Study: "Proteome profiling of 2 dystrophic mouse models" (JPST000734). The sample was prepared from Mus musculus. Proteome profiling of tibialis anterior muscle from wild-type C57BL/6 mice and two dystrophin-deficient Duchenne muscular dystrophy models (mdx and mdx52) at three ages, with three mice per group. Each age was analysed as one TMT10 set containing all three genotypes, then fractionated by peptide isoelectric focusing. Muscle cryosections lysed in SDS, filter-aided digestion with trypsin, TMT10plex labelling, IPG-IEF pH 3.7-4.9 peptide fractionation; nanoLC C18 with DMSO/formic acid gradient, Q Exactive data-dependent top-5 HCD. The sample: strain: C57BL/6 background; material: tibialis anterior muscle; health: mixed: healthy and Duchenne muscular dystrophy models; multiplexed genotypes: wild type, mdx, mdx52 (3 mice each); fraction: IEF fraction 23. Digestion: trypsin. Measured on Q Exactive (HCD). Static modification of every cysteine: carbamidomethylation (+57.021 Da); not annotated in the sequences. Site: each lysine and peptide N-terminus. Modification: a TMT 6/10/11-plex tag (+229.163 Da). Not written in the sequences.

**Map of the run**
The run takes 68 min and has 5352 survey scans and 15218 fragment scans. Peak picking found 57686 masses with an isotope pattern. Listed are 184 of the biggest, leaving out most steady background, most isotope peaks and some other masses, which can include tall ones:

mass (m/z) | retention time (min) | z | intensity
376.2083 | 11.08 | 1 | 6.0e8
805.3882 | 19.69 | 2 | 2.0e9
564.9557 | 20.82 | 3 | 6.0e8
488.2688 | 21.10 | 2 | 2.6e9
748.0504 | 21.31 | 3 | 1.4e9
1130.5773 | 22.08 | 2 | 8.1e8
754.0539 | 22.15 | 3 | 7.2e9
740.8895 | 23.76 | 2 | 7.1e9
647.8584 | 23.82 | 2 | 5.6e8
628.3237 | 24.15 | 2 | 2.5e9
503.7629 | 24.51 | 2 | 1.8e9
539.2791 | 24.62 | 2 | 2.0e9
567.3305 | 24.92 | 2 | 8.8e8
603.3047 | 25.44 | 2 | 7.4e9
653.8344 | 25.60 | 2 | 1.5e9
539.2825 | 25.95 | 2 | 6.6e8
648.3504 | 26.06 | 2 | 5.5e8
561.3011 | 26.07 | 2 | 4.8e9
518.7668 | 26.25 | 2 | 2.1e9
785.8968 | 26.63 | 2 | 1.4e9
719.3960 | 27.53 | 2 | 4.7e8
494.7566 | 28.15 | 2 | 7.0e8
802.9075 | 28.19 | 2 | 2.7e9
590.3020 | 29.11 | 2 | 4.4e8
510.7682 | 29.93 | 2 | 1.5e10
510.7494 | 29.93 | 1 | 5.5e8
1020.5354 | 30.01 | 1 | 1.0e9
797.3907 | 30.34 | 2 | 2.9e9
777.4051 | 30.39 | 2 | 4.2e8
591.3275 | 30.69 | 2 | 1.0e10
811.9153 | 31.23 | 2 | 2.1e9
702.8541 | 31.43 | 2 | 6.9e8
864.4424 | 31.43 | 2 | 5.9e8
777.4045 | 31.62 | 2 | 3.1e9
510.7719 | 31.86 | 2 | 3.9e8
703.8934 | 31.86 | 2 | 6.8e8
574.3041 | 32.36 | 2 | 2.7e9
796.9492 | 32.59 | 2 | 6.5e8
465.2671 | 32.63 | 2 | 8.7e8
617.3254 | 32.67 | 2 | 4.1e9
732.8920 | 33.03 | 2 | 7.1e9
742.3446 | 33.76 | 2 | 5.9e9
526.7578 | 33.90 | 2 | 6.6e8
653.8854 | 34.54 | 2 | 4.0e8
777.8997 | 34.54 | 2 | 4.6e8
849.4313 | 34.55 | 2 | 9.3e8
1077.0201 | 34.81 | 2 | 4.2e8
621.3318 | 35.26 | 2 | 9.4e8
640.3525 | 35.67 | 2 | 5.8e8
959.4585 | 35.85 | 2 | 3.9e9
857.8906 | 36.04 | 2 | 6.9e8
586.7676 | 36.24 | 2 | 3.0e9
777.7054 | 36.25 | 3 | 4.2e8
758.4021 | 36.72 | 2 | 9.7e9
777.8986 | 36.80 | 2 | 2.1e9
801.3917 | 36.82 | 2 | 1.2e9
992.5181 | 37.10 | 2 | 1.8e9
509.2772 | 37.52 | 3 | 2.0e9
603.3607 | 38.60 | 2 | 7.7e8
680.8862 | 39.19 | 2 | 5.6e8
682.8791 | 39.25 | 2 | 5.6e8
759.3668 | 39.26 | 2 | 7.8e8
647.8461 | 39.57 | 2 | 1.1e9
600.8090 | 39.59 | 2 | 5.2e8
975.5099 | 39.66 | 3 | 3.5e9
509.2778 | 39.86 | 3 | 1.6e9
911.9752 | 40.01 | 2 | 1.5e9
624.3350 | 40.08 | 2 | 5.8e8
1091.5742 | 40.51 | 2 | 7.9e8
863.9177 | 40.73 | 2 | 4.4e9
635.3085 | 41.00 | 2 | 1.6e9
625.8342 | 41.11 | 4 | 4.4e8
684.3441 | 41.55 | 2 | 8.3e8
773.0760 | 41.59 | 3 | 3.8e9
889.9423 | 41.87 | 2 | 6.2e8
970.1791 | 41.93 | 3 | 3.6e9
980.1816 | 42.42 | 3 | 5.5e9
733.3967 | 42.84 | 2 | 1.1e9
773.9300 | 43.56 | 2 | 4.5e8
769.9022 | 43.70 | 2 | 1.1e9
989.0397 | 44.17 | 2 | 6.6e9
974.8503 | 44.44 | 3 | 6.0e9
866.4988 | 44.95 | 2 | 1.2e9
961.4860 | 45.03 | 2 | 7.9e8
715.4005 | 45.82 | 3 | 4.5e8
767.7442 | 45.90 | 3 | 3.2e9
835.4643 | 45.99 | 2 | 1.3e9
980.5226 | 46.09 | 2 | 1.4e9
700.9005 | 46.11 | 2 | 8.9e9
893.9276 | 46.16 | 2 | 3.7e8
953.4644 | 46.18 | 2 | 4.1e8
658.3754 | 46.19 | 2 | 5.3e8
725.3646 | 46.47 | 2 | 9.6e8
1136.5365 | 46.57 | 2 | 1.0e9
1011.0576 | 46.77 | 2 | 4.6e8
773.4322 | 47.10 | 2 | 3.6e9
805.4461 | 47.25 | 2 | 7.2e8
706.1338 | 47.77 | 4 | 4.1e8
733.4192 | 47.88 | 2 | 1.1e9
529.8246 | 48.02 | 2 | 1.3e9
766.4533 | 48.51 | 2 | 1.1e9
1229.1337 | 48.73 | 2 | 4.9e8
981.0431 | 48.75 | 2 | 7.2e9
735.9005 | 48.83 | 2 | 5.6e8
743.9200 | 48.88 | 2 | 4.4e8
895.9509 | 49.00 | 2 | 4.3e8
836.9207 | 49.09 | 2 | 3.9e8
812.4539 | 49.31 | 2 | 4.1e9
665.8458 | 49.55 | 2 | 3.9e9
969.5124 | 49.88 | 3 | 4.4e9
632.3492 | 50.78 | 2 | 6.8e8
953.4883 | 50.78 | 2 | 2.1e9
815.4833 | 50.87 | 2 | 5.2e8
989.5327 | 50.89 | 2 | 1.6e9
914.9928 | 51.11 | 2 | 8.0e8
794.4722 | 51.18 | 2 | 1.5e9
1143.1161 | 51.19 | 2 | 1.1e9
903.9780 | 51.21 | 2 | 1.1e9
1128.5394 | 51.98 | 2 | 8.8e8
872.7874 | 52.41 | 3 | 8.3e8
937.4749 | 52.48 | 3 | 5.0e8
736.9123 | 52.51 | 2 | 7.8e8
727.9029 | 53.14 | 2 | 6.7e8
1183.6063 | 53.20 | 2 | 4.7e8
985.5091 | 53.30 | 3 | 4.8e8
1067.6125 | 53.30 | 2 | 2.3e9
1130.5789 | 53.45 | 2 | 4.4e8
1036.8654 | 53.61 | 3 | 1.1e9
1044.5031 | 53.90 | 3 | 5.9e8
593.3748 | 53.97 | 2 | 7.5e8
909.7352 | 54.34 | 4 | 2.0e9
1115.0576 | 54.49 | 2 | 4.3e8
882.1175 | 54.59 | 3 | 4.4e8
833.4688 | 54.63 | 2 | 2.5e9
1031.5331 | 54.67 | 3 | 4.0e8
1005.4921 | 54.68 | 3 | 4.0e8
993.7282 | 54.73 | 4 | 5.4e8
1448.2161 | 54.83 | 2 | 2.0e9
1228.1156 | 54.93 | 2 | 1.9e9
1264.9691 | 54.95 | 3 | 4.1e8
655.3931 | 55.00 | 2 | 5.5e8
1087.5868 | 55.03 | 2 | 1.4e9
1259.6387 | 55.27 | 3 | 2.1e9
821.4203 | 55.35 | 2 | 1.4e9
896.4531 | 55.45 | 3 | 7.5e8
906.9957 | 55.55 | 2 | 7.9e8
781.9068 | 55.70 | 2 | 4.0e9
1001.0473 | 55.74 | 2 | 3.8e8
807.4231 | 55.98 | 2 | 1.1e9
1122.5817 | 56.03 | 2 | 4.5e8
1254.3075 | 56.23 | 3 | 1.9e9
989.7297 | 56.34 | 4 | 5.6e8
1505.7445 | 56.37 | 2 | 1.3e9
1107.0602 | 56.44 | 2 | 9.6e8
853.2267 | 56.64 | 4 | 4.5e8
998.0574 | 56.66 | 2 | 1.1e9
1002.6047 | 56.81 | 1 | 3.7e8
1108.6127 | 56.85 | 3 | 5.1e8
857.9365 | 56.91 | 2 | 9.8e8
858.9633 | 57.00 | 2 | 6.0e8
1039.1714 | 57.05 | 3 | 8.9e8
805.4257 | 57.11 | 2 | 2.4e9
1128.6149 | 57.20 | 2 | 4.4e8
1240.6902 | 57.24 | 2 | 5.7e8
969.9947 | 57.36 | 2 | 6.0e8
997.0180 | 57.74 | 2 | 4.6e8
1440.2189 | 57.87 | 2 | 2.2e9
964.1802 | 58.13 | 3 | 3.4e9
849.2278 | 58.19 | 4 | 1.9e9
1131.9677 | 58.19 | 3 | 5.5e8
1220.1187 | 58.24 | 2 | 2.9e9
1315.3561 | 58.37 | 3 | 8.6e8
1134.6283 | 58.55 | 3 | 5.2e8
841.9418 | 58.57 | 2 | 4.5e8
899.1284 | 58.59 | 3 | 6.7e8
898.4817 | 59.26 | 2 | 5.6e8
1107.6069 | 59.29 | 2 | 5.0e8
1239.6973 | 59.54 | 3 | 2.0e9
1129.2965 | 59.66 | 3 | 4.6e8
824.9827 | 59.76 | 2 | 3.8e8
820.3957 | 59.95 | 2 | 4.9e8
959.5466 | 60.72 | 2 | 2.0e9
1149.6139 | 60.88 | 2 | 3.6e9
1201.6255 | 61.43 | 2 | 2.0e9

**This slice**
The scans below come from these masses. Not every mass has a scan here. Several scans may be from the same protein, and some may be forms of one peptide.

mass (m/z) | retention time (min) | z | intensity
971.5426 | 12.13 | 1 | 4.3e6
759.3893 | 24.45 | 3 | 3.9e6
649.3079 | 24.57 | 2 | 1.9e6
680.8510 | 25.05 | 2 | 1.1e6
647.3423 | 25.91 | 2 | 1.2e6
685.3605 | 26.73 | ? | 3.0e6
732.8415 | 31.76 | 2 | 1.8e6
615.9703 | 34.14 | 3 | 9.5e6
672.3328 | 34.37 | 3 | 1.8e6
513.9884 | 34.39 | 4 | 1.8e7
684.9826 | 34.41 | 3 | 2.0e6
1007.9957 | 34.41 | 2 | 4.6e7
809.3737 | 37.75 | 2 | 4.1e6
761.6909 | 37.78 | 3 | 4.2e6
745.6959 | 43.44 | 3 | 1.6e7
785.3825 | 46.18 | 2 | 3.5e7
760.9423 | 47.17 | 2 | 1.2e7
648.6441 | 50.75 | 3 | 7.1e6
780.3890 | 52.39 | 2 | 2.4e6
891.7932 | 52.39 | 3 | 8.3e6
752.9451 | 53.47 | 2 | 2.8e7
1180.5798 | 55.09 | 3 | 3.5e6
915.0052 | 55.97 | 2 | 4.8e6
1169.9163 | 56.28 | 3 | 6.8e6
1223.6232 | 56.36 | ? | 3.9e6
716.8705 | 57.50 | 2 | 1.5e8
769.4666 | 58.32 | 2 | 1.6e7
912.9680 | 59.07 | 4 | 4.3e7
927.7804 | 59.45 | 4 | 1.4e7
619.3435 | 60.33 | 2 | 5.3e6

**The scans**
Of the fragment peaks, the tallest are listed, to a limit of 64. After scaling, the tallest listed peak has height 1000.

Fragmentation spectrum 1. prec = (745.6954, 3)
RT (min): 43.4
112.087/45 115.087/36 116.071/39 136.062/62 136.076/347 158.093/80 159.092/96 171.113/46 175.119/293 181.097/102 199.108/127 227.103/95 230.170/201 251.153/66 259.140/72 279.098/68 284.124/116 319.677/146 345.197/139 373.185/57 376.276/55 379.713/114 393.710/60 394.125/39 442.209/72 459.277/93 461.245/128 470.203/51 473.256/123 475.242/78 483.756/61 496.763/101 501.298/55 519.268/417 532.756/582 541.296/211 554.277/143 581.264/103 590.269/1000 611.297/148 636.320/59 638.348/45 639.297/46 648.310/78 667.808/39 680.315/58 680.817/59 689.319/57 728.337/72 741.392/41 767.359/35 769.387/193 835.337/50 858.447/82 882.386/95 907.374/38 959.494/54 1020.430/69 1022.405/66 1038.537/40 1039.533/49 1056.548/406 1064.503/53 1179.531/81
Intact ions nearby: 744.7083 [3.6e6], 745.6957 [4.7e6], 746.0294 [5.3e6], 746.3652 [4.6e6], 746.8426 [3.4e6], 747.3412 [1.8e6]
Annotated peaks: 112.087 is imm(R-NH3); 136.076 is imm(Y); 158.093 is y1-NH3; 159.092 is imm(W); 171.113 is int. PT-CO; 175.119 is y1; 181.097 is int. PT-H2O; 199.108 is int. PT; 227.103 is int. PE; 230.170 is whole tag; 251.153 is b2^2; 259.140 is y2-NH3; 279.098 is int. YD; 284.124 is int. PEG; 319.677 is b4-NH3^2; 345.197 is b1; 373.185 is y6^2; 393.710 is b5^2; 394.125 is int. YDD; 470.203 is int. PEGW; 475.242 is b6^2; 501.298 is b2; 519.268 is y4; 532.756 is b7^2; 541.296 is b3-NH3; 581.264 is b8-H2O^2; 590.269 is b8^2; 638.348 is b4-NH3; 648.310 is y5; 680.315 is b10-H2O^2; 680.817 is b10-H2O^2 13C; 689.319 is b10^2; 728.337 is y6-NH3; 769.387 is b5-NH3; 858.447 is y7; 959.494 is y8; 1038.537 is y9-H2O; 1039.533 is y9-H2O 13C; 1056.548 is y9; 1064.503 is b7; 1179.531 is b8
Hits:
  DRGPMYDDPTLPEGWTR (99%)
Source protein: Methyl-CpG-binding protein 2 (Mecp2, Q9Z2D6)

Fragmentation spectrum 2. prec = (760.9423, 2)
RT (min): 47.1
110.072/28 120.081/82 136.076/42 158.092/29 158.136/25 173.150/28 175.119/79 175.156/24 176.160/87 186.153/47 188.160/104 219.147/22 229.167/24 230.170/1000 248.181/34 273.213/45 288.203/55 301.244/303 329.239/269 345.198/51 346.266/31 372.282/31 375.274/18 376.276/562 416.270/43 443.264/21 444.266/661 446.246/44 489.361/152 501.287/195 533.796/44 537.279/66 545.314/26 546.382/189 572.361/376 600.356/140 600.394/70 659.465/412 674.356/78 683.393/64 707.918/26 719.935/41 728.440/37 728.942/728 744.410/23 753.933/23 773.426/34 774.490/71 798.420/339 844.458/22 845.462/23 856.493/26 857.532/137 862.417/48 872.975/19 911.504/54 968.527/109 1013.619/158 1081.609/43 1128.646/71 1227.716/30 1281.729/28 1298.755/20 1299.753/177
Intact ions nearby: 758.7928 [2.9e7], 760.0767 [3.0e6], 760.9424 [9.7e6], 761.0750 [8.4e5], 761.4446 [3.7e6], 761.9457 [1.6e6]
Annotated peaks: 230.170 is whole tag; 301.244 is a1; 329.239 is b1; 376.276 is y1; 416.270 is a2; 444.266 is b2; 489.361 is y2; 501.287 is b3; 546.382 is y3; 572.361 is a4; 600.356 is b4; 659.465 is y4; 683.393 is b5-CH4SO; 728.942 is prec-CH4SO^2; 774.490 is y5; 798.420 is b6-CH4SO; 857.532 is y6-CH4SO; 862.417 is b6; 911.504 is b7-CH4SO; 968.527 is b8-CH4SO; 1013.619 is y8-CH4SO; 1081.609 is b9-CH4SO; 1128.646 is y9-CH4SO
Hits:
  VDGVM[Oxidation]DLGIK (99%)
Source protein: Complement component C8 beta chain (C8b, Q8BH35)

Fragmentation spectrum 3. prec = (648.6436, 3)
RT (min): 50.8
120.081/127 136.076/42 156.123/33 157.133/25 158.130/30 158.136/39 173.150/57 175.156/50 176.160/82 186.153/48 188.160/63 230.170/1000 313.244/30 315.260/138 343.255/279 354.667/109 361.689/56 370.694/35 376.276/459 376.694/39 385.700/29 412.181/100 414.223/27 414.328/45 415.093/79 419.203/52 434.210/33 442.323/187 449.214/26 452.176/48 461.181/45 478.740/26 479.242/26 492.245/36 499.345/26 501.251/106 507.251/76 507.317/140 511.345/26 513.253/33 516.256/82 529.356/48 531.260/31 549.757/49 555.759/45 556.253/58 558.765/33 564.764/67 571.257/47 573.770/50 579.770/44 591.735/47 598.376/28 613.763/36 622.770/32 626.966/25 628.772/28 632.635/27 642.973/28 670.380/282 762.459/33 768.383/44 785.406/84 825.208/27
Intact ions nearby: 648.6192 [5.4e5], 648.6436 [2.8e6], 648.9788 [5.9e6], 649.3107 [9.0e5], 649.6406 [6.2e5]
Annotated peaks: 120.081 is imm(F); 136.076 is imm(Y); 230.170 is whole tag; 315.260 is a1; 343.255 is b1; 376.276 is y1; 412.181 is y4^2; 414.328 is a2; 442.323 is b2; 461.181 is y5-NH3^2; 507.317 is y2; 511.345 is b3-H2O; 529.356 is b3; 591.735 is y7-NH3^2; 598.376 is b4-H2O; 642.973 is prec-NH3^3; 670.380 is y3
Hits:
  LVSSENFDDYMK, carrying a calcium ion in place of two protons (+37.947 Da) at an undetermined site (90%)
Source protein: Fatty acid-binding protein, adipocyte (Fabp4, P04117)

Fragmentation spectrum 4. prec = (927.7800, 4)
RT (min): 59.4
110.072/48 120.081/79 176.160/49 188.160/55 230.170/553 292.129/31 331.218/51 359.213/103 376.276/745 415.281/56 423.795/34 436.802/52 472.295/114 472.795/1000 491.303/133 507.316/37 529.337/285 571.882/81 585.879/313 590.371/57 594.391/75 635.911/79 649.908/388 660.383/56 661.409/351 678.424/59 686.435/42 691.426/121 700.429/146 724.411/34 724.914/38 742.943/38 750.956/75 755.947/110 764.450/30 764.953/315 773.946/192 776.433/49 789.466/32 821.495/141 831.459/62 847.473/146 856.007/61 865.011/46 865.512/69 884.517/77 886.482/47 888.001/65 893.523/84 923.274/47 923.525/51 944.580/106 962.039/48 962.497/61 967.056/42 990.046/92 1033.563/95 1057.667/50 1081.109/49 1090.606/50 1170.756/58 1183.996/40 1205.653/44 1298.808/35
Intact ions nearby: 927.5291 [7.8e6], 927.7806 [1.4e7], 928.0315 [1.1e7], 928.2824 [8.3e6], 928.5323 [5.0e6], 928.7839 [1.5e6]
Annotated peaks: 120.081 is imm(F); 230.170 is whole tag; 292.129 is int. SGF; 331.218 is a1; 359.213 is b1; 376.276 is y1; 415.281 is b3^2; 472.295 is b2; 472.795 is b4^2; 491.303 is y2; 529.337 is b5^2; 585.879 is b6^2; 590.371 is y3; 649.908 is b7^2; 660.383 is y8^2; 661.409 is y4; 691.426 is b8-H2O^2; 700.429 is b8^2; 724.411 is y9^2; 724.914 is y9^2 13C; 755.947 is b9-H2O^2; 764.953 is b9^2; 773.946 is y10^2; 776.433 is y5; 821.495 is b10^2; 831.459 is y11^2; 847.473 is y6; 856.007 is b11-H2O^2; 865.011 is b11^2; 865.512 is b11^2 13C; 884.517 is b12-H2O^2; 888.001 is y12^2; 893.523 is b12^2; 923.274 is prec-NH3^4; 923.525 is prec-NH3^4 13C; 944.580 is b4; 962.497 is y7; 967.056 is b13^2; 990.046 is y14^2; 1033.563 is y15^2; 1057.667 is b5; 1081.109 is b15^2; 1170.756 is b6; 1298.808 is b7
Hits:
  ELKDLLQTELSGFLDVQKDADAVDK at M+1 (99%)
Source protein: Protein S100-A1 (S100a1, P56565)

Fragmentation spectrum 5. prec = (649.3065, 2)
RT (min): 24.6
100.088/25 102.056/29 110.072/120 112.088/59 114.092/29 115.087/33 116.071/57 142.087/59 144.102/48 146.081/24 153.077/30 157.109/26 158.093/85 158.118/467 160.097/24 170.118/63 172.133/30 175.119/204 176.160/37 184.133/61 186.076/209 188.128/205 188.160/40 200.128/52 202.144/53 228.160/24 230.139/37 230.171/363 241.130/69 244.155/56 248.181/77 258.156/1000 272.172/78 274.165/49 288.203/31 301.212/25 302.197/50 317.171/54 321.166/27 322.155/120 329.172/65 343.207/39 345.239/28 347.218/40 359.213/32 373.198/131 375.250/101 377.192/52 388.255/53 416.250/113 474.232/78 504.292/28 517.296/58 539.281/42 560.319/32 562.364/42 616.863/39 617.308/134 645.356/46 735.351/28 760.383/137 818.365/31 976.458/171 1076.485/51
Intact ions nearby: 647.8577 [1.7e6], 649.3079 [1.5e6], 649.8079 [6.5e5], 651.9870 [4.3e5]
Annotated peaks: 112.088 is imm(R-NH3); 157.109 is y1-H2O; 158.093 is y1-NH3; 175.119 is y1; 230.171 is whole tag; 258.156 is y2-CH4SO; 322.155 is y2; 388.255 is a1; 416.250 is b1; 474.232 is y4-CH4SO; 517.296 is b2; 617.308 is prec-CH4SO^2; 645.356 is b3; 760.383 is b4; 818.365 is y7-CH4SO; 976.458 is b6
Hits:
  WTQDTDM[Oxidation]R (99%)
Source protein: Beta-glucuronidase (Gusb, P12265)

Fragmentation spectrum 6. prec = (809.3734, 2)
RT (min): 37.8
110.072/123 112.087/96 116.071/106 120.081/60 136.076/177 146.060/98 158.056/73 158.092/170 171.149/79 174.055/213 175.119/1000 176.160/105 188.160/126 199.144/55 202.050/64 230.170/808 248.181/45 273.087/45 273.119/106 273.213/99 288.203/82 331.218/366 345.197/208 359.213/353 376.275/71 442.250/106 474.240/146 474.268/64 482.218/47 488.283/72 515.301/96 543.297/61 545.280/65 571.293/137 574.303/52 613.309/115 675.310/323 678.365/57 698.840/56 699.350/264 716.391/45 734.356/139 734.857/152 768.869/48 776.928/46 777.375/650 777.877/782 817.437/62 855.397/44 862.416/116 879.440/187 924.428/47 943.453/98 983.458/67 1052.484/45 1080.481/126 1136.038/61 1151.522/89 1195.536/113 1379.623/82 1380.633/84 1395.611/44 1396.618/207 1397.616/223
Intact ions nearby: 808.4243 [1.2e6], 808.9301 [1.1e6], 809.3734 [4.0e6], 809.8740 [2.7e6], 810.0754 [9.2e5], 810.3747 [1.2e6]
Annotated peaks: 112.087 is imm(R-NH3); 136.076 is imm(Y); 158.092 is y1-NH3; 175.119 is y1; 230.170 is whole tag; 273.119 is y2-NH3; 331.218 is a1; 359.213 is b1; 442.250 is b2-CH4SO; 474.268 is y4; 571.293 is b3-CH4SO; 675.310 is y5-NH3; 699.350 is b4-CH4SO; 777.375 is prec-CH4SO^2; 777.877 is prec-CH4SO^2 13C; 855.397 is y6; 862.416 is b5-CH4SO; 983.458 is y7; 1080.481 is b6-CH4SO; 1151.522 is b7-CH4SO; 1195.536 is y9-CH4SO
Hits:
  EM[Oxidation]EQYW[Dioxidation]AIDR (90%)
Source protein: Complement component C8 beta chain (C8b, Q8BH35)

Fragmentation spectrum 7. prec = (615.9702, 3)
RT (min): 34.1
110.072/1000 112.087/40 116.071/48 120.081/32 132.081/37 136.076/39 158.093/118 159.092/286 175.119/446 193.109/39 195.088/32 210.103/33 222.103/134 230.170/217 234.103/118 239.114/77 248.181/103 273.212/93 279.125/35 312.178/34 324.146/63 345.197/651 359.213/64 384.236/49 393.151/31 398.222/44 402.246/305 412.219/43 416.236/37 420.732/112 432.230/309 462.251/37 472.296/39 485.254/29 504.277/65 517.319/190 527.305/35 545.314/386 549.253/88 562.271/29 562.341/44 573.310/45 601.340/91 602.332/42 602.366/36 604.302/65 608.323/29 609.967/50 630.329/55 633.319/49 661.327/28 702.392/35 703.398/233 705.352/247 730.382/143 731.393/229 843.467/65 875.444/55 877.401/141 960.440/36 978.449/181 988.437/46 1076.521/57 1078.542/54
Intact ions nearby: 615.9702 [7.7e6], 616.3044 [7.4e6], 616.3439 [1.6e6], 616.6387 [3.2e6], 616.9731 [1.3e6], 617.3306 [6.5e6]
Annotated peaks: 110.072 is imm(H); 112.087 is imm(R-NH3); 158.093 is y1-NH3; 159.092 is imm(W); 175.119 is y1; 230.170 is whole tag; 239.114 is int. HT; 324.146 is int. WH; 345.197 is b1; 384.236 is y3-H2O; 402.246 is y3; 432.230 is b2; 485.254 is b6^2; 517.319 is a3; 527.305 is b3-H2O; 545.314 is b3; 549.253 is y10-H2O^2; 562.271 is b8-H2O^2; 604.302 is y5; 609.967 is prec-H2O^3; 703.398 is a4; 705.352 is y6; 731.393 is b4; 877.401 is y8; 960.440 is y9-H2O; 978.449 is y9
Hits:
  N[Deamidated]SLWHTGDTSDQVR (99%)
Source protein: Thrombospondin-4 (Thbs4, Q9Z1T2)

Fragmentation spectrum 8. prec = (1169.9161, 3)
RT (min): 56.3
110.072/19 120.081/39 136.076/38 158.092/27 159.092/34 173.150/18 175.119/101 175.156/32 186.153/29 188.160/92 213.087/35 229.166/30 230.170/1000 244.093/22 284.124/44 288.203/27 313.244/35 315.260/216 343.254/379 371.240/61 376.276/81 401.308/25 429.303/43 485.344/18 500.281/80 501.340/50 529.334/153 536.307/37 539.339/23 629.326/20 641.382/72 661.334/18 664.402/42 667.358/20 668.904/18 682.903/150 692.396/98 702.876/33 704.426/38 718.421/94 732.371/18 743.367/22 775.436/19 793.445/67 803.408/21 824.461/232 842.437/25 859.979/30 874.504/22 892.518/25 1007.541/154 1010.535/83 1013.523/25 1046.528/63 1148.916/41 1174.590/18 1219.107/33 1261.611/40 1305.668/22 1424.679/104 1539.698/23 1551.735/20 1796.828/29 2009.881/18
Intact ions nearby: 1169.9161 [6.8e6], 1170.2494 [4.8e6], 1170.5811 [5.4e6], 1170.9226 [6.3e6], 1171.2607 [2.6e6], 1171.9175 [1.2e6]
Annotated peaks: 120.081 is imm(F); 136.076 is imm(Y); 158.092 is y1-NH3; 159.092 is imm(W); 175.119 is y1; 213.087 is int. PD; 230.170 is whole tag; 244.093 is int. NE; 284.124 is int. APD; 288.203 is y2; 315.260 is a1; 343.254 is b1; 371.240 is y3-CH4SO; 401.308 is int. KA-CO; 429.303 is int. KA; 500.281 is y4-CH4SO; 501.340 is a2; 529.334 is b2; 629.326 is y5-CH4SO; 641.382 is int. DKAP; 664.402 is a3; 682.903 is b7^2; 692.396 is b3; 718.421 is b8^2; 743.367 is y6-CH4SO; 775.436 is b4-H2O; 793.445 is b4; 824.461 is b10^2; 842.437 is y7-CH4SO; 859.979 is b11^2; 874.504 is b5-H2O; 892.518 is b5; 1007.541 is b6; 1010.535 is b13^2; 1046.528 is y9-CH4SO; 1174.590 is y10-CH4SO; 1219.107 is b17-H2O^2; 1261.611 is y11-CH4SO; 1424.679 is y12-CH4SO; 1796.828 is y15-CH4SO
Hits:
  LWYTVDKAPDAWDYSQGFVNEEM[Oxidation]IR (99%)
Source protein: NADH-cytochrome b5 reductase 3 (Cyb5r3, Q9DCN2)

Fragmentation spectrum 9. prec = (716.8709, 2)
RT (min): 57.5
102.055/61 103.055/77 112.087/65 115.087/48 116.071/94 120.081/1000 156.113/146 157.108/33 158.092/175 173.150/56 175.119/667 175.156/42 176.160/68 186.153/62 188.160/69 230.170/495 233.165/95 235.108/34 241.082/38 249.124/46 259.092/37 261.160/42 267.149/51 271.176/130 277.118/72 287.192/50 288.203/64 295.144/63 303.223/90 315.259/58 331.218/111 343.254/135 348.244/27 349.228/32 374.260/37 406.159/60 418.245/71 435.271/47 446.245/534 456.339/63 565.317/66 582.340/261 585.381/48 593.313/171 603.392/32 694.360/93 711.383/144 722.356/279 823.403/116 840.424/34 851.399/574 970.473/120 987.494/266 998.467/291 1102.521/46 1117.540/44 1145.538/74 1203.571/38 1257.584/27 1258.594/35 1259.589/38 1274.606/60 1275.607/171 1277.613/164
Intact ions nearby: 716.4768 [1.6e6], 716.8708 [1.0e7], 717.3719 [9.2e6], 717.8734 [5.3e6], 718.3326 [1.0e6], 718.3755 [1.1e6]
Annotated peaks: 102.055 is imm(E); 112.087 is imm(R-NH3); 120.081 is imm(F); 157.108 is y1-H2O; 158.092 is y1-NH3; 175.119 is y1; 230.170 is whole tag; 233.165 is int. FL-CO; 241.082 is int. EE-H2O; 249.124 is int. FE-CO; 259.092 is int. EE; 261.160 is int. FL; 267.149 is int. FF-CO; 271.176 is y2-NH3; 277.118 is int. FE; 288.203 is y2; 295.144 is int. FF; 303.223 is a1; 331.218 is b1; 406.159 is int. FEE; 435.271 is y3; 446.245 is b2; 565.317 is a3; 582.340 is y4; 593.313 is b3; 694.360 is y5-NH3; 711.383 is y5; 722.356 is b4; 823.403 is y6-NH3; 840.424 is y6; 851.399 is b5; 970.473 is y7-NH3; 987.494 is y7; 998.467 is b6; 1102.521 is y8; 1117.540 is a7; 1145.538 is b7
Hits:
  TDFEEFFLR (99%)
Source protein: Ubiquinol-cytochrome c reductase complex assembly factor 1 (Uqcc1, Q9CWU6)

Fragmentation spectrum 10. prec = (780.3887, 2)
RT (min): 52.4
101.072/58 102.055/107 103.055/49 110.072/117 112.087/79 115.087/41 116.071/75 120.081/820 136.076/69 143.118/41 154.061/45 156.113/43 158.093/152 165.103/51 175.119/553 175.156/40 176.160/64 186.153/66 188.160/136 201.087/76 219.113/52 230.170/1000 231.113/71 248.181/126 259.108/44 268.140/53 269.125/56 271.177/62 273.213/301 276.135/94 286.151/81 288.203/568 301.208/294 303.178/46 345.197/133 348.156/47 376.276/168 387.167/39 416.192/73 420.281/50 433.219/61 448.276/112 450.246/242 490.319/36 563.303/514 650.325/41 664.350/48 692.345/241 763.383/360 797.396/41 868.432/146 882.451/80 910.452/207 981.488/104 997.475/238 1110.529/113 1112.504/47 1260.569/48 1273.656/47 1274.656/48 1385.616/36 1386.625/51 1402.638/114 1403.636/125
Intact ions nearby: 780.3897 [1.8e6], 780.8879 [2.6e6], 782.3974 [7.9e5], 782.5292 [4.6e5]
Annotated peaks: 101.072 is imm(Q); 102.055 is imm(E); 112.087 is imm(R-NH3); 120.081 is imm(F); 158.093 is y1-NH3; 175.119 is y1; 201.087 is int. EA; 219.113 is int. AF; 230.170 is whole tag; 273.213 is a1; 276.135 is int. FQ; 286.151 is y2-NH3; 301.208 is b1; 303.178 is y2; 348.156 is int. EAF; 420.281 is a2; 433.219 is y3-NH3; 448.276 is b2; 450.246 is y3; 563.303 is b3; 650.325 is y5; 664.350 is a4; 692.345 is b4; 763.383 is b5; 797.396 is y6; 868.432 is y7; 882.451 is a6; 910.452 is b6; 981.488 is b7; 997.475 is y8; 1110.529 is b8; 1112.504 is y9
Hits:
  AFDEAFAEFQR (99%)
Source protein: Myomesin-1 (Myom1, Q62234)

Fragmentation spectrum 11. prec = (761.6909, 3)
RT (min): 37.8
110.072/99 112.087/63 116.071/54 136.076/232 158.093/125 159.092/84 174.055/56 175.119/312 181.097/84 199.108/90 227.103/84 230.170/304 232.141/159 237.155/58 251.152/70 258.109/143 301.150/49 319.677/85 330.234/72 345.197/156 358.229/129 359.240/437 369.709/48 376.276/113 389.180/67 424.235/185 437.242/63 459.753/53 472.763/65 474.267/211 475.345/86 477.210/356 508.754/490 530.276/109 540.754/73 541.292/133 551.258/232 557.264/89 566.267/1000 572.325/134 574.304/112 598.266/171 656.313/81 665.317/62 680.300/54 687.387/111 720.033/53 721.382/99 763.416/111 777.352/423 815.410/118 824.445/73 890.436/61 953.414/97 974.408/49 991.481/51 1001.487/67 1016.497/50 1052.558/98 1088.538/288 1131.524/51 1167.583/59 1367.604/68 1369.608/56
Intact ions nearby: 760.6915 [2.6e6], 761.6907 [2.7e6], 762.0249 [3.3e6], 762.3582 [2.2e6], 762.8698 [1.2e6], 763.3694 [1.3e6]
Compared with scan 1, the neutral mass is about 47.99 Da heavier. Recurring here: that scan's b1, b2^2 and y1.
Annotated peaks: 112.087 is imm(R-NH3); 136.076 is imm(Y); 158.093 is y1-NH3; 159.092 is imm(W); 175.119 is y1; 230.170 is whole tag; 251.152 is b2^2; 319.677 is b4-NH3^2; 345.197 is b1; 389.180 is y6^2; 477.210 is y3-NH3; 540.754 is b7^2; 541.292 is b3-NH3; 551.258 is y4; 598.266 is b8^2; 680.300 is y5; 777.352 is y6; 890.436 is y7; 991.481 is y8; 1016.497 is b7-CH4SO; 1088.538 is y9; 1131.524 is b8-CH4SO
Hits:
  DRGPM[Oxidation]YDDPTLPEGW[Dioxidation]TR (75%)
  DRGP[Oxidation]MYDDPTLPEGW[Dioxidation]TR (10%)
Same sequence; the site is what is uncertain.
Source protein: Methyl-CpG-binding protein 2 (Mecp2, Q9Z2D6)

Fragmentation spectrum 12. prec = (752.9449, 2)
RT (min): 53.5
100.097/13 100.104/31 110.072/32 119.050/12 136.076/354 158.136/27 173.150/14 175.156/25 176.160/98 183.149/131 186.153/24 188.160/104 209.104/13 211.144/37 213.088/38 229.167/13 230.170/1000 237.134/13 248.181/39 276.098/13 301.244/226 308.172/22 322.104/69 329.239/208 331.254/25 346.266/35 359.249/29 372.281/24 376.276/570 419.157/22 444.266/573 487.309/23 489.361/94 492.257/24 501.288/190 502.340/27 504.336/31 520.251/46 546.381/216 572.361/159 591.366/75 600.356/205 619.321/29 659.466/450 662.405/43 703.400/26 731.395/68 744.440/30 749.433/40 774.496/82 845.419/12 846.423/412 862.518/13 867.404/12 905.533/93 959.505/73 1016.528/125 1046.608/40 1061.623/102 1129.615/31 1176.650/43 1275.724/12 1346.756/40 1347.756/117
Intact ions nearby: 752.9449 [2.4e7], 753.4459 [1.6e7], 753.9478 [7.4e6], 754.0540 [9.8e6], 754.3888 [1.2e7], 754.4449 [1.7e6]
Against scan 2, the neutral mass is about 15.99 Da lighter. The peaks in common include that scan's b2, b3, b4, y1, y2, y3, y4 and y5. Shifted by that mass: that scan's b6 to 846.423.
Annotated peaks: 230.170 is whole tag; 301.244 is a1; 329.239 is b1; 359.249 is y1-NH3; 376.276 is y1; 444.266 is b2; 489.361 is y2; 501.288 is b3; 546.381 is y3; 572.361 is a4; 600.356 is b4; 659.466 is y4; 703.400 is a5; 731.395 is b5; 774.496 is y5; 846.423 is b6; 905.533 is y6; 959.505 is b7; 1016.528 is b8; 1061.623 is y8; 1129.615 is b9; 1176.650 is y9
Hits:
  VDGVMDLGIK (99%)
Source protein: Complement component C8 beta chain (C8b, Q8BH35)

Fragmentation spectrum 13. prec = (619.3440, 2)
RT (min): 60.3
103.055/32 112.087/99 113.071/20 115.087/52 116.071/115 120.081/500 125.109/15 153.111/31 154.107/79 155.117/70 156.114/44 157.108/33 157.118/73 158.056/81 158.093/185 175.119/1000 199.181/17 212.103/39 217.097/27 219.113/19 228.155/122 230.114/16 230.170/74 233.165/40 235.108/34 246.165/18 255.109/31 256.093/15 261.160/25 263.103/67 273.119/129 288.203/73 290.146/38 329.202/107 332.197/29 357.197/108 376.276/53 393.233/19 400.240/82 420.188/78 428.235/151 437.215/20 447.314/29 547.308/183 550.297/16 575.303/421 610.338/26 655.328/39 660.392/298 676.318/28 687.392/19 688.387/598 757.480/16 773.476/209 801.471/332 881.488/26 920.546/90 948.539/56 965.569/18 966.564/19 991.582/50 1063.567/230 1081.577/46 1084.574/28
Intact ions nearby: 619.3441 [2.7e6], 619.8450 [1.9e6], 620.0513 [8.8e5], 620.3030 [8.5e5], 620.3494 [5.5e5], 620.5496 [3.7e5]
Annotated peaks: 112.087 is imm(R-NH3); 120.081 is imm(F); 157.108 is y1-H2O; 158.093 is y1-NH3; 175.119 is y1; 230.170 is whole tag; 233.165 is int. LF-CO; 235.108 is int. FD-CO; 261.160 is int. LF; 263.103 is int. FD; 273.119 is y2-NH3; 290.146 is y2; 420.188 is y3-NH3; 437.215 is y3; 550.297 is y4; 610.338 is prec-H2O^2; 660.392 is a4; 688.387 is b4; 773.476 is a5; 801.471 is b5; 920.546 is a6; 948.539 is b6; 1063.567 is b7
Hits:
  LFTD[Dehydrated]LFDR (75%)
  LFT[Dehydrated]DLFDR (15%)
Same sequence; the site is what is uncertain.
Source protein: Casein kinase I isoform gamma-2 (Csnk1g2, Q8BVP5) (or a close relative)

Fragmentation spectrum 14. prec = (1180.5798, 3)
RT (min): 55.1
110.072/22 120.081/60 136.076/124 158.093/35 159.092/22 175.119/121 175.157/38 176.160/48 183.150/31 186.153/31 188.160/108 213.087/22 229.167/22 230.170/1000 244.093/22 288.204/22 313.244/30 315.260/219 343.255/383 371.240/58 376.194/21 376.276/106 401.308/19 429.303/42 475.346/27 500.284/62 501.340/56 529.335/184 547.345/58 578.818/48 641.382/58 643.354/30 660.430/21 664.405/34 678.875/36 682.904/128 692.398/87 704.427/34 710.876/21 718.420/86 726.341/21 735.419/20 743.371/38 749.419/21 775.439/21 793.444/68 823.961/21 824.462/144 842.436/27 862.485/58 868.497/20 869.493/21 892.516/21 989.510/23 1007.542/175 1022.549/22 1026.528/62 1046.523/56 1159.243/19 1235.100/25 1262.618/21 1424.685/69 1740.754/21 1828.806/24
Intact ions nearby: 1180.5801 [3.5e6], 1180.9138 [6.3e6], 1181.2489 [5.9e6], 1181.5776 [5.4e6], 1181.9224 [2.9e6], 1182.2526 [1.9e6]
Compared with scan 8, the neutral mass is about 31.99 Da heavier. Shared peaks include scan 8's b4, b5, b6, b7^2, b8^2, b10^2, y1 and y2. Moved by the same mass, divided by the ion's charge: that scan's b13^2 to 1026.528.
Annotated peaks: 120.081 is imm(F); 136.076 is imm(Y); 158.093 is y1-NH3; 159.092 is imm(W); 175.119 is y1; 213.087 is int. PD; 230.170 is whole tag; 244.093 is int. NE; 288.204 is y2; 315.260 is a1; 343.255 is b1; 371.240 is y3-CH4SO; 401.308 is int. KA-CO; 429.303 is int. KA; 500.284 is y4-CH4SO; 501.340 is a2; 529.335 is b2; 641.382 is int. DKAP; 664.405 is a3; 682.904 is b7^2; 692.398 is b3; 718.420 is b8^2; 743.371 is y6-CH4SO; 775.439 is b4-H2O; 793.444 is b4; 824.462 is b10^2; 842.436 is y7-CH4SO; 892.516 is b5; 989.510 is y8-CH4SO; 1007.542 is b6; 1026.528 is b13^2; 1046.523 is y9-CH4SO; 1159.243 is prec-CH4SO^3; 1424.685 is y12-CH4SO; 1828.806 is y15-CH4SO
Hits:
  LWYTVDKAPDAW[Dioxidation]DYSQGFVNEEM[Oxidation]IR (85%)
Source protein: NADH-cytochrome b5 reductase 3 (Cyb5r3, Q9DCN2)

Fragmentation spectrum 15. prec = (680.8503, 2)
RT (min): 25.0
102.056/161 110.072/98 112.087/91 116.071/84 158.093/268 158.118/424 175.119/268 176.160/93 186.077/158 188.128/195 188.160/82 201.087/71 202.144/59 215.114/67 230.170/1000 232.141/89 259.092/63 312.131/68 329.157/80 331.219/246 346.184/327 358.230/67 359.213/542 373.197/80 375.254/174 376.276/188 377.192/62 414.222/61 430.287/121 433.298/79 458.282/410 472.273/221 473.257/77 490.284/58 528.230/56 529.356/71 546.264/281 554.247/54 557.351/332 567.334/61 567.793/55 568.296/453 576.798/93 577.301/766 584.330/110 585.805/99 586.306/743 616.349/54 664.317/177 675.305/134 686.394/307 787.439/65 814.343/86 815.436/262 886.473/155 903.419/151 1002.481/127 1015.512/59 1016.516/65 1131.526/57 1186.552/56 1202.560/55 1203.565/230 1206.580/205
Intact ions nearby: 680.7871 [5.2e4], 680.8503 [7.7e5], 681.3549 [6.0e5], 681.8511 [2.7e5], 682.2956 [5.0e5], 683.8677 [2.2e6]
Annotated peaks: 102.056 is imm(E); 112.087 is imm(R-NH3); 158.093 is y1-NH3; 175.119 is y1; 215.114 is y2-NH3; 230.170 is whole tag; 232.141 is y2; 329.157 is y3-NH3; 331.219 is a1; 346.184 is y3; 359.213 is b1; 430.287 is a2; 458.282 is b2; 529.356 is a3; 546.264 is y5; 557.351 is b3; 675.305 is y6; 686.394 is b4; 787.439 is a5; 815.436 is b5; 886.473 is b6; 903.419 is y8; 1002.481 is y9; 1015.512 is b7; 1016.516 is b7 13C
Hits:
  EVVEEAENGR (99%)
Source protein: Prothymosin alpha (Ptma, P26350)

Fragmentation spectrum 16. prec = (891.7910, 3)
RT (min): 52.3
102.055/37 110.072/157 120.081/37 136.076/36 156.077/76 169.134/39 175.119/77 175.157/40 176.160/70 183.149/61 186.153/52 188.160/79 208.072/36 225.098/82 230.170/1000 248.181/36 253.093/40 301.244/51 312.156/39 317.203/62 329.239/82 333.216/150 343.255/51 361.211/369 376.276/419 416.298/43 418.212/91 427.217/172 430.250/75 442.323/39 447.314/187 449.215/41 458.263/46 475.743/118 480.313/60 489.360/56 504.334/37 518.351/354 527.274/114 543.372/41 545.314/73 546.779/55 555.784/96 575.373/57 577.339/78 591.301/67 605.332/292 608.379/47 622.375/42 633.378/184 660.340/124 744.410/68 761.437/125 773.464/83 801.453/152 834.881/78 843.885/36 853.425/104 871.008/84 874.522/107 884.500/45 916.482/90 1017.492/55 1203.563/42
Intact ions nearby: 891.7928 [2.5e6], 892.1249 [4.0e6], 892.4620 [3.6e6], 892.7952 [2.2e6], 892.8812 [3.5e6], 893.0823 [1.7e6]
Annotated peaks: 102.055 is imm(E); 110.072 is imm(H); 120.081 is imm(F); 225.098 is int. N[Deamidated]H-CO; 230.170 is whole tag; 253.093 is int. N[Deamidated]H; 312.156 is int. PVN[Deamidated]; 333.216 is a1; 361.211 is b1; 376.276 is y1; 447.314 is y2; 449.215 is int. PVN[Deamidated]H; 458.263 is b2; 518.351 is y3; 527.274 is b7^2; 546.779 is b8-H2O^2; 555.784 is b8^2; 577.339 is a3; 591.301 is b9^2; 605.332 is b3; 633.378 is y4; 744.410 is y5-NH3; 761.437 is y5; 773.464 is a5; 801.453 is b5; 834.881 is b14-H2O^2; 843.885 is b14^2; 874.522 is y6; 916.482 is b6
Hits:
  MPFPVN[Deamidated]HGASSEDSLLQDAAK (99%)
Source protein: Ubiquitin carboxyl-terminal hydrolase isozyme L1 (Uchl1, Q9R0P9)

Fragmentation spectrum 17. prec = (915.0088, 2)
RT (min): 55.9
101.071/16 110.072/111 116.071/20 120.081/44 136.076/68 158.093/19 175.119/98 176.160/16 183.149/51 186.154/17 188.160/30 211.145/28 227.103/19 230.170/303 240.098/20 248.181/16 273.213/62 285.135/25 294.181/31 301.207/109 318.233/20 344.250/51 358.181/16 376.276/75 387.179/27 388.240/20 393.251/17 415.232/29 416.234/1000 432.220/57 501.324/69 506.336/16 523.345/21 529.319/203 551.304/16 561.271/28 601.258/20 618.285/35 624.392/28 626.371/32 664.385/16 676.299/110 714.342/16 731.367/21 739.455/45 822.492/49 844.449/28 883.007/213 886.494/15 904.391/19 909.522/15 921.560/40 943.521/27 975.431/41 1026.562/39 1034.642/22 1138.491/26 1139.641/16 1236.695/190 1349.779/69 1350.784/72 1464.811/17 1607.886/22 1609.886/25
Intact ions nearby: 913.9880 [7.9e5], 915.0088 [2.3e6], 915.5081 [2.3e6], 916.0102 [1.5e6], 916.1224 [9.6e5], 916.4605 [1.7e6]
Annotated peaks: 101.071 is imm(Q); 158.093 is y1-NH3; 175.119 is y1; 183.149 is int. IP-CO; 211.145 is int. IP; 230.170 is whole tag; 273.213 is a1; 301.207 is b1; 358.181 is int. PLM[Oxidation]; 388.240 is a2; 416.234 is b2; 432.220 is y3; 501.324 is a3; 529.319 is b3; 601.258 is y5-NH3; 618.285 is y5; 626.371 is b4; 714.342 is y6-NH3; 731.367 is y6; 739.455 is b5; 822.492 is b6-CH4SO; 844.449 is y7; 883.007 is prec-CH4SO^2; 886.494 is b6; 921.560 is b7-CH4SO; 943.521 is y8; 1026.562 is y9-CH4SO; 1034.642 is b8-CH4SO; 1139.641 is y10-CH4SO; 1236.695 is y11-CH4SO; 1349.779 is y12-CH4SO; 1350.784 is y12-CH4SO 13C; 1464.811 is y13-CH4SO
Hits:
  ADIPLM[Oxidation]VIIGEQER (99%)
Source protein: Histidine--tRNA ligase, mitochondrial (Hars2, Q99KK9)

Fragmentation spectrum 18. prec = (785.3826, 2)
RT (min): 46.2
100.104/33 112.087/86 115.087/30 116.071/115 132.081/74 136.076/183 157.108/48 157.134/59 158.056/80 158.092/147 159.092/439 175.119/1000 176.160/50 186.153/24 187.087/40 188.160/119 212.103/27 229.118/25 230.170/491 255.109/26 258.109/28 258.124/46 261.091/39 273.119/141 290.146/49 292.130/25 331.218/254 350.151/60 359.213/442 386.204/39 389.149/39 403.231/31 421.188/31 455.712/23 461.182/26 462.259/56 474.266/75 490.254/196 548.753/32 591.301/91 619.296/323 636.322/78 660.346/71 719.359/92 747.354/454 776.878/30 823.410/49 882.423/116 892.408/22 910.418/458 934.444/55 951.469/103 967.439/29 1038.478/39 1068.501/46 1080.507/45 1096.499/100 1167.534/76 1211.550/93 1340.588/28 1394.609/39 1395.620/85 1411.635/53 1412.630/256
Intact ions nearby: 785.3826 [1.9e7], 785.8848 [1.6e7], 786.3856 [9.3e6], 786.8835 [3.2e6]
Relative to scan 6, this peptide measures about 47.98 Da lighter. Shared peaks include that scan's b1, y1 and y4.
Annotated peaks: 112.087 is imm(R-NH3); 136.076 is imm(Y); 157.108 is y1-H2O; 158.092 is y1-NH3; 159.092 is imm(W); 175.119 is y1; 229.118 is int. ID; 230.170 is whole tag; 258.109 is int. EQ; 258.124 is int. WA; 261.091 is int. ME; 273.119 is y2-NH3; 290.146 is y2; 292.130 is int. QY; 331.218 is a1; 350.151 is int. YW; 359.213 is b1; 386.204 is y3-NH3; 389.149 is int. MEQ; 403.231 is y3; 421.188 is int. YWA; 462.259 is a2; 474.266 is y4; 490.254 is b2; 591.301 is a3; 619.296 is b3; 660.346 is y5; 719.359 is a4; 747.354 is b4; 823.410 is y6; 882.423 is a5; 892.408 is b5-H2O; 910.418 is b5; 934.444 is y7-NH3; 951.469 is y7; 1068.501 is a6; 1080.507 is y8; 1096.499 is b6; 1167.534 is b7; 1211.550 is y9
Hits:
  EMEQYWAIDR (99%)
Source protein: Complement component C8 beta chain (C8b, Q8BH35)

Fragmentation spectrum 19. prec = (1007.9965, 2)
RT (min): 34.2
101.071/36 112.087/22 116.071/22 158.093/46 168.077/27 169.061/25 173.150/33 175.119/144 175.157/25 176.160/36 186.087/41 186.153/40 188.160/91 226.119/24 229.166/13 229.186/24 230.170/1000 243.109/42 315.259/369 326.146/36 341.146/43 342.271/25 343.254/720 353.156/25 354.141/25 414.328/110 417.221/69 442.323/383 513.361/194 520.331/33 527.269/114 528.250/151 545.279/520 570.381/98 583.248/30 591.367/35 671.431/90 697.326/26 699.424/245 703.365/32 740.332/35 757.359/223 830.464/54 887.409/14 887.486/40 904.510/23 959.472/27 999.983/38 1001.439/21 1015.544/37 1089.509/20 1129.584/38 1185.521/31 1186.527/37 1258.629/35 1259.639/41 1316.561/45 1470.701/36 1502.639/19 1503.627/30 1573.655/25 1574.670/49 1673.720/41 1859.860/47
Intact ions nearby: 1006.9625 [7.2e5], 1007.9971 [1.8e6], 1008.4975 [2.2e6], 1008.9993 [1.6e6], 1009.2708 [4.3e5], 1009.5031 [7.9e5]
Annotated peaks: 101.071 is imm(Q); 112.087 is imm(R-NH3); 158.093 is y1-NH3; 175.119 is y1; 186.087 is int. GQ; 230.170 is whole tag; 243.109 is int. QN; 315.259 is a1; 341.146 is int. NEP; 343.254 is b1; 414.328 is a2; 417.221 is y4; 442.323 is b2; 513.361 is b3; 528.250 is y5-NH3; 545.279 is y5; 570.381 is b4; 583.248 is int. PDQGGQ; 671.431 is a5; 699.424 is b5; 740.332 is y7-NH3; 757.359 is y7; 830.464 is b6; 887.486 is b7; 1015.544 is b8; 1129.584 is b9; 1185.521 is y11; 1186.527 is y11 13C; 1258.629 is b10; 1259.639 is b10 13C; 1316.561 is y12; 1470.701 is b12; 1502.639 is y14; 1573.655 is y15
Hits:
  LVAGEMGQNEPDQGGQR (99%)
Source protein: 3-hydroxyacyl-CoA dehydrogenase type-2 (Hsd17b10, O08756)

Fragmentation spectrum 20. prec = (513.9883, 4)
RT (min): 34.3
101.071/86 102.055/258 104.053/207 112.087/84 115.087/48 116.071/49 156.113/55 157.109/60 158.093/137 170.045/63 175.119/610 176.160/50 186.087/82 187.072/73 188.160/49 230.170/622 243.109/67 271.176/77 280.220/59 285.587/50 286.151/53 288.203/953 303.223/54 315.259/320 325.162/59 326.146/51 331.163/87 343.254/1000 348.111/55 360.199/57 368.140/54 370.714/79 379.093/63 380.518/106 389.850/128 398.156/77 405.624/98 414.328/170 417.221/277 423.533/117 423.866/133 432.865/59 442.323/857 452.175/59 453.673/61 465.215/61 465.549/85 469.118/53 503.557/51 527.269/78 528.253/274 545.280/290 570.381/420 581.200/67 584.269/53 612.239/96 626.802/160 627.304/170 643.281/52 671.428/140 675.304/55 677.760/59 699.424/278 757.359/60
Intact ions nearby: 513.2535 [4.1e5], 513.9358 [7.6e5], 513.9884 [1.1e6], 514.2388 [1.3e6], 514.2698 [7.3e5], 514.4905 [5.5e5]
Against scan 19, this peptide measures about 37.95 Da heavier. Shared peaks include scan 19's b1, b2, b4, b5, y1, y4, y5 and y7.
Annotated peaks: 101.071 is imm(Q); 102.055 is imm(E); 104.053 is imm(M); 112.087 is imm(R-NH3); 157.109 is y1-H2O; 158.093 is y1-NH3; 175.119 is y1; 186.087 is int. GQ; 187.072 is int. GE; 230.170 is whole tag; 243.109 is int. QN; 286.151 is y2-NH3; 315.259 is a1; 343.254 is b1; 360.199 is y3; 379.093 is int. NE[Cation:Ca]P; 414.328 is a2; 417.221 is y4; 442.323 is b2; 453.673 is y8-H2O^2; 528.253 is y5-NH3; 545.280 is y5; 570.381 is b4; 612.239 is y11^2; 643.281 is y6-NH3; 671.428 is a5; 677.760 is y12^2; 699.424 is b5; 757.359 is y7
Hits:
  LVAGEMGQNEPDQGGQR and a calcium ion in place of two protons (+37.947 Da), position not fixed by the fragments (90%)
Source protein: 3-hydroxyacyl-CoA dehydrogenase type-2 (Hsd17b10, O08756)

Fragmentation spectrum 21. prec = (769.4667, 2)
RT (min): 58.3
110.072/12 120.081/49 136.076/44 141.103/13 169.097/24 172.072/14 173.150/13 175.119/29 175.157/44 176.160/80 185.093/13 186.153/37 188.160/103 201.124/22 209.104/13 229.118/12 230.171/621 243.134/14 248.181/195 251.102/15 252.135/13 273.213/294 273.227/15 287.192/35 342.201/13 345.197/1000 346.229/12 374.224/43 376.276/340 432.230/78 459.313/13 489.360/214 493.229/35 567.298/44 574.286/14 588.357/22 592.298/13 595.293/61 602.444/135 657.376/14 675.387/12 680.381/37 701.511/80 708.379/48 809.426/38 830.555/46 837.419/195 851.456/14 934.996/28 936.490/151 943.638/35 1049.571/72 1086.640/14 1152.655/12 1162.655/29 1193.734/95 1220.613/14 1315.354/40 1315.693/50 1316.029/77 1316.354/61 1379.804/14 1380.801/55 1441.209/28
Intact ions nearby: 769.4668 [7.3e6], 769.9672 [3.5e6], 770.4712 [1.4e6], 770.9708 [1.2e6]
Annotated peaks: 136.076 is imm(Y); 201.124 is int. EV-CO; 229.118 is int. EV; 230.171 is whole tag; 243.134 is int. LE; 251.102 is int. SY; 342.201 is int. LEV; 345.197 is b1; 376.276 is y1; 432.230 is b2; 489.360 is y2; 493.229 is int. SYLE; 567.298 is a3; 595.293 is b3; 602.444 is y3; 680.381 is a4; 701.511 is y4; 708.379 is b4; 809.426 is a5; 830.555 is y5; 837.419 is b5; 936.490 is b6; 943.638 is y6; 1049.571 is b7; 1162.655 is b8; 1193.734 is y8
Hits:
  N[Deamidated]SYLEVLLK (99%)
Source protein: Protein disulfide-isomerase A6 (Pdia6, Q922R8)

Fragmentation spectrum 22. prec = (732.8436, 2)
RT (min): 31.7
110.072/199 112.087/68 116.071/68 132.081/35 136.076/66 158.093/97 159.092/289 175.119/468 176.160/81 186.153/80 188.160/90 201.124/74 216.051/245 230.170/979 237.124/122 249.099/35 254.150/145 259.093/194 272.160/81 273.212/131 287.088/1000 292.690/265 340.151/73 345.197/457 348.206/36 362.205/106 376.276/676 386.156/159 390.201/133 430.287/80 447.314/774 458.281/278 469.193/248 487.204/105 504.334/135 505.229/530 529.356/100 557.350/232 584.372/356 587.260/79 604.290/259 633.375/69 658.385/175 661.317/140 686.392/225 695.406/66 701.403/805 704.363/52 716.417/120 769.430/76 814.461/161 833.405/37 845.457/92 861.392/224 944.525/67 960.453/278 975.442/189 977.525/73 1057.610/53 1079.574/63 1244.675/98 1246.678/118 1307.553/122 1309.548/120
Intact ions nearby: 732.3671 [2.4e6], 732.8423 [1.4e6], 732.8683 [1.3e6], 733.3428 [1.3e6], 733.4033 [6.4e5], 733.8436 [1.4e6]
Annotated peaks: 112.087 is imm(R-NH3); 158.093 is y1-NH3; 159.092 is imm(W); 175.119 is y1; 230.170 is whole tag; 362.205 is a1; 390.201 is b1; 505.229 is b2; 587.260 is y4-NH3; 661.317 is b4; 833.405 is a6; 861.392 is b6; 960.453 is y8; 975.442 is b7
Hits:
  CDVGAENWQ[Deamidated]R (98%)
Source protein: Myomesin-1 (Myom1, Q62234)

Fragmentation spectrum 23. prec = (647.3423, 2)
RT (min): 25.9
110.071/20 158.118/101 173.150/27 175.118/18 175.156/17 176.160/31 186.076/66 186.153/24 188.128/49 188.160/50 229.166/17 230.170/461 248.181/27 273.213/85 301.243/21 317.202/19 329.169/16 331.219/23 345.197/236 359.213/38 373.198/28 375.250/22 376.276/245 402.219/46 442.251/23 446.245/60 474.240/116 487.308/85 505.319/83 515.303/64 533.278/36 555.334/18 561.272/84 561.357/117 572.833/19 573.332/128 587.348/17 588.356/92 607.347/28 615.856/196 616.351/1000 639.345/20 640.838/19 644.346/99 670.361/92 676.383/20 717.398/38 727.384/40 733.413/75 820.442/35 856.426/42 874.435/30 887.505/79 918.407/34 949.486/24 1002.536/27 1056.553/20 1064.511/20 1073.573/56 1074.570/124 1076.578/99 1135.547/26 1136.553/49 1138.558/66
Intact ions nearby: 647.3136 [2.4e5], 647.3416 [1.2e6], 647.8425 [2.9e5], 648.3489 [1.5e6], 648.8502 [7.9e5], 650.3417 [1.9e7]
Annotated peaks: 230.170 is whole tag; 317.202 is a1; 345.197 is b1; 376.276 is y1; 446.245 is a2; 474.240 is b2; 487.308 is y2-H2O; 505.319 is y2; 533.278 is a3; 561.272 is b3; 733.413 is y4; 820.442 is y5; 918.407 is b6; 949.486 is y6
Hits:
  DESPMEK (98%)
Source protein: Glycerol-3-phosphate acyltransferase 3 (Gpat3, Q8C0N2)

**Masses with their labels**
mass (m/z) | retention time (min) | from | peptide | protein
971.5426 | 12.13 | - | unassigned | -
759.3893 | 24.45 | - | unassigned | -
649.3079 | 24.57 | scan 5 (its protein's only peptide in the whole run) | WTQDTDM[Oxidation]R | Gusb (rests on one peptide)
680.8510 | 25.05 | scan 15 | EVVEEAENGR | Ptma
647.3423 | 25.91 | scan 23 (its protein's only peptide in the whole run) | DESPMEK | Gpat3 (rests on one peptide)
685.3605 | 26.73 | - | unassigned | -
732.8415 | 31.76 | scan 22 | CDVGAENWQ[Deamidated]R | Myom1
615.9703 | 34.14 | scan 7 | N[Deamidated]SLWHTGDTSDQVR | Thbs4
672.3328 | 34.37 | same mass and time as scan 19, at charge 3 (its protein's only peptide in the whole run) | LVAGEMGQNEPDQGGQR | Hsd17b10 (rests on one peptide)
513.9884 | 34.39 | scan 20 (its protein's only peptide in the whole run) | LVAGEMGQNEPDQGGQR plus a calcium ion in place of two protons (+37.947 Da), site not determined | Hsd17b10 (rests on one peptide)
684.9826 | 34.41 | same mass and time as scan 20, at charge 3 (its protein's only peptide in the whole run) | LVAGEMGQNEPDQGGQR, carrying a calcium ion in place of two protons (+37.947 Da) at an undetermined site | Hsd17b10 (rests on one peptide)
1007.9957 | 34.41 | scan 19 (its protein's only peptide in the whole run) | LVAGEMGQNEPDQGGQR | Hsd17b10 (rests on one peptide)
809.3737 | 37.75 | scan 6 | EM[Oxidation]EQYW[Dioxidation]AIDR | C8b
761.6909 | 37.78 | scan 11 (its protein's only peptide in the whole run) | DRGPM[Oxidation]YDDPTLPEGW[Dioxidation]TR (site uncertain) | Mecp2 (rests on one peptide)
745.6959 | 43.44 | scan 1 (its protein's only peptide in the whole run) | DRGPMYDDPTLPEGWTR | Mecp2 (rests on one peptide)
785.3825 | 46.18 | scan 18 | EMEQYWAIDR | C8b
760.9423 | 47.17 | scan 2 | VDGVM[Oxidation]DLGIK | C8b
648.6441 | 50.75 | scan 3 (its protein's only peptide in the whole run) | LVSSENFDDYMK and a calcium ion in place of two protons (+37.947 Da), position not fixed by the fragments | Fabp4 (rests on one peptide)
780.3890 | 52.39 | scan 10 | AFDEAFAEFQR | Myom1
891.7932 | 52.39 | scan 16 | MPFPVN[Deamidated]HGASSEDSLLQDAAK | Uchl1
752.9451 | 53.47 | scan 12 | VDGVMDLGIK | C8b
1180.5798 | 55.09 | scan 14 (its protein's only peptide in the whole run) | LWYTVDKAPDAW[Dioxidation]DYSQGFVNEEM[Oxidation]IR | Cyb5r3 (rests on one peptide)
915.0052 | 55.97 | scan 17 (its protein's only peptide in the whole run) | ADIPLM[Oxidation]VIIGEQER | Hars2 (rests on one peptide)
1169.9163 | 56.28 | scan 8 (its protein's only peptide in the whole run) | LWYTVDKAPDAWDYSQGFVNEEM[Oxidation]IR | Cyb5r3 (rests on one peptide)
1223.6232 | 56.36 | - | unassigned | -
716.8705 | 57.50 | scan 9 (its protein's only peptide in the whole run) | TDFEEFFLR | Uqcc1 (rests on one peptide)
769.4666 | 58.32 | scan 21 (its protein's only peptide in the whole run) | N[Deamidated]SYLEVLLK | Pdia6 (rests on one peptide)
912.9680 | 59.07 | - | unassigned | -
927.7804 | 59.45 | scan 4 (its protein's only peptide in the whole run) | ELKDLLQTELSGFLDVQKDADAVDK at M+1 | S100a1 (rests on one peptide)
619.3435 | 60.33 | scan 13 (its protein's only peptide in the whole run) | LFTD[Dehydrated]LFDR (site uncertain) | Csnk1g2 (or a close relative) (rests on one peptide)

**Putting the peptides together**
- Scans 2, 6, 12 and 18: 2 peptides of Complement component C8 beta chain (C8b, Q8BH35). These scans cover residues 164-173 and 259-268 of its 589 residues.
- Scans 10 and 22: 2 peptides of Myomesin-1 (Myom1, Q62234). These scans cover residues 656-665 and 1532-1542 of its 1667 residues.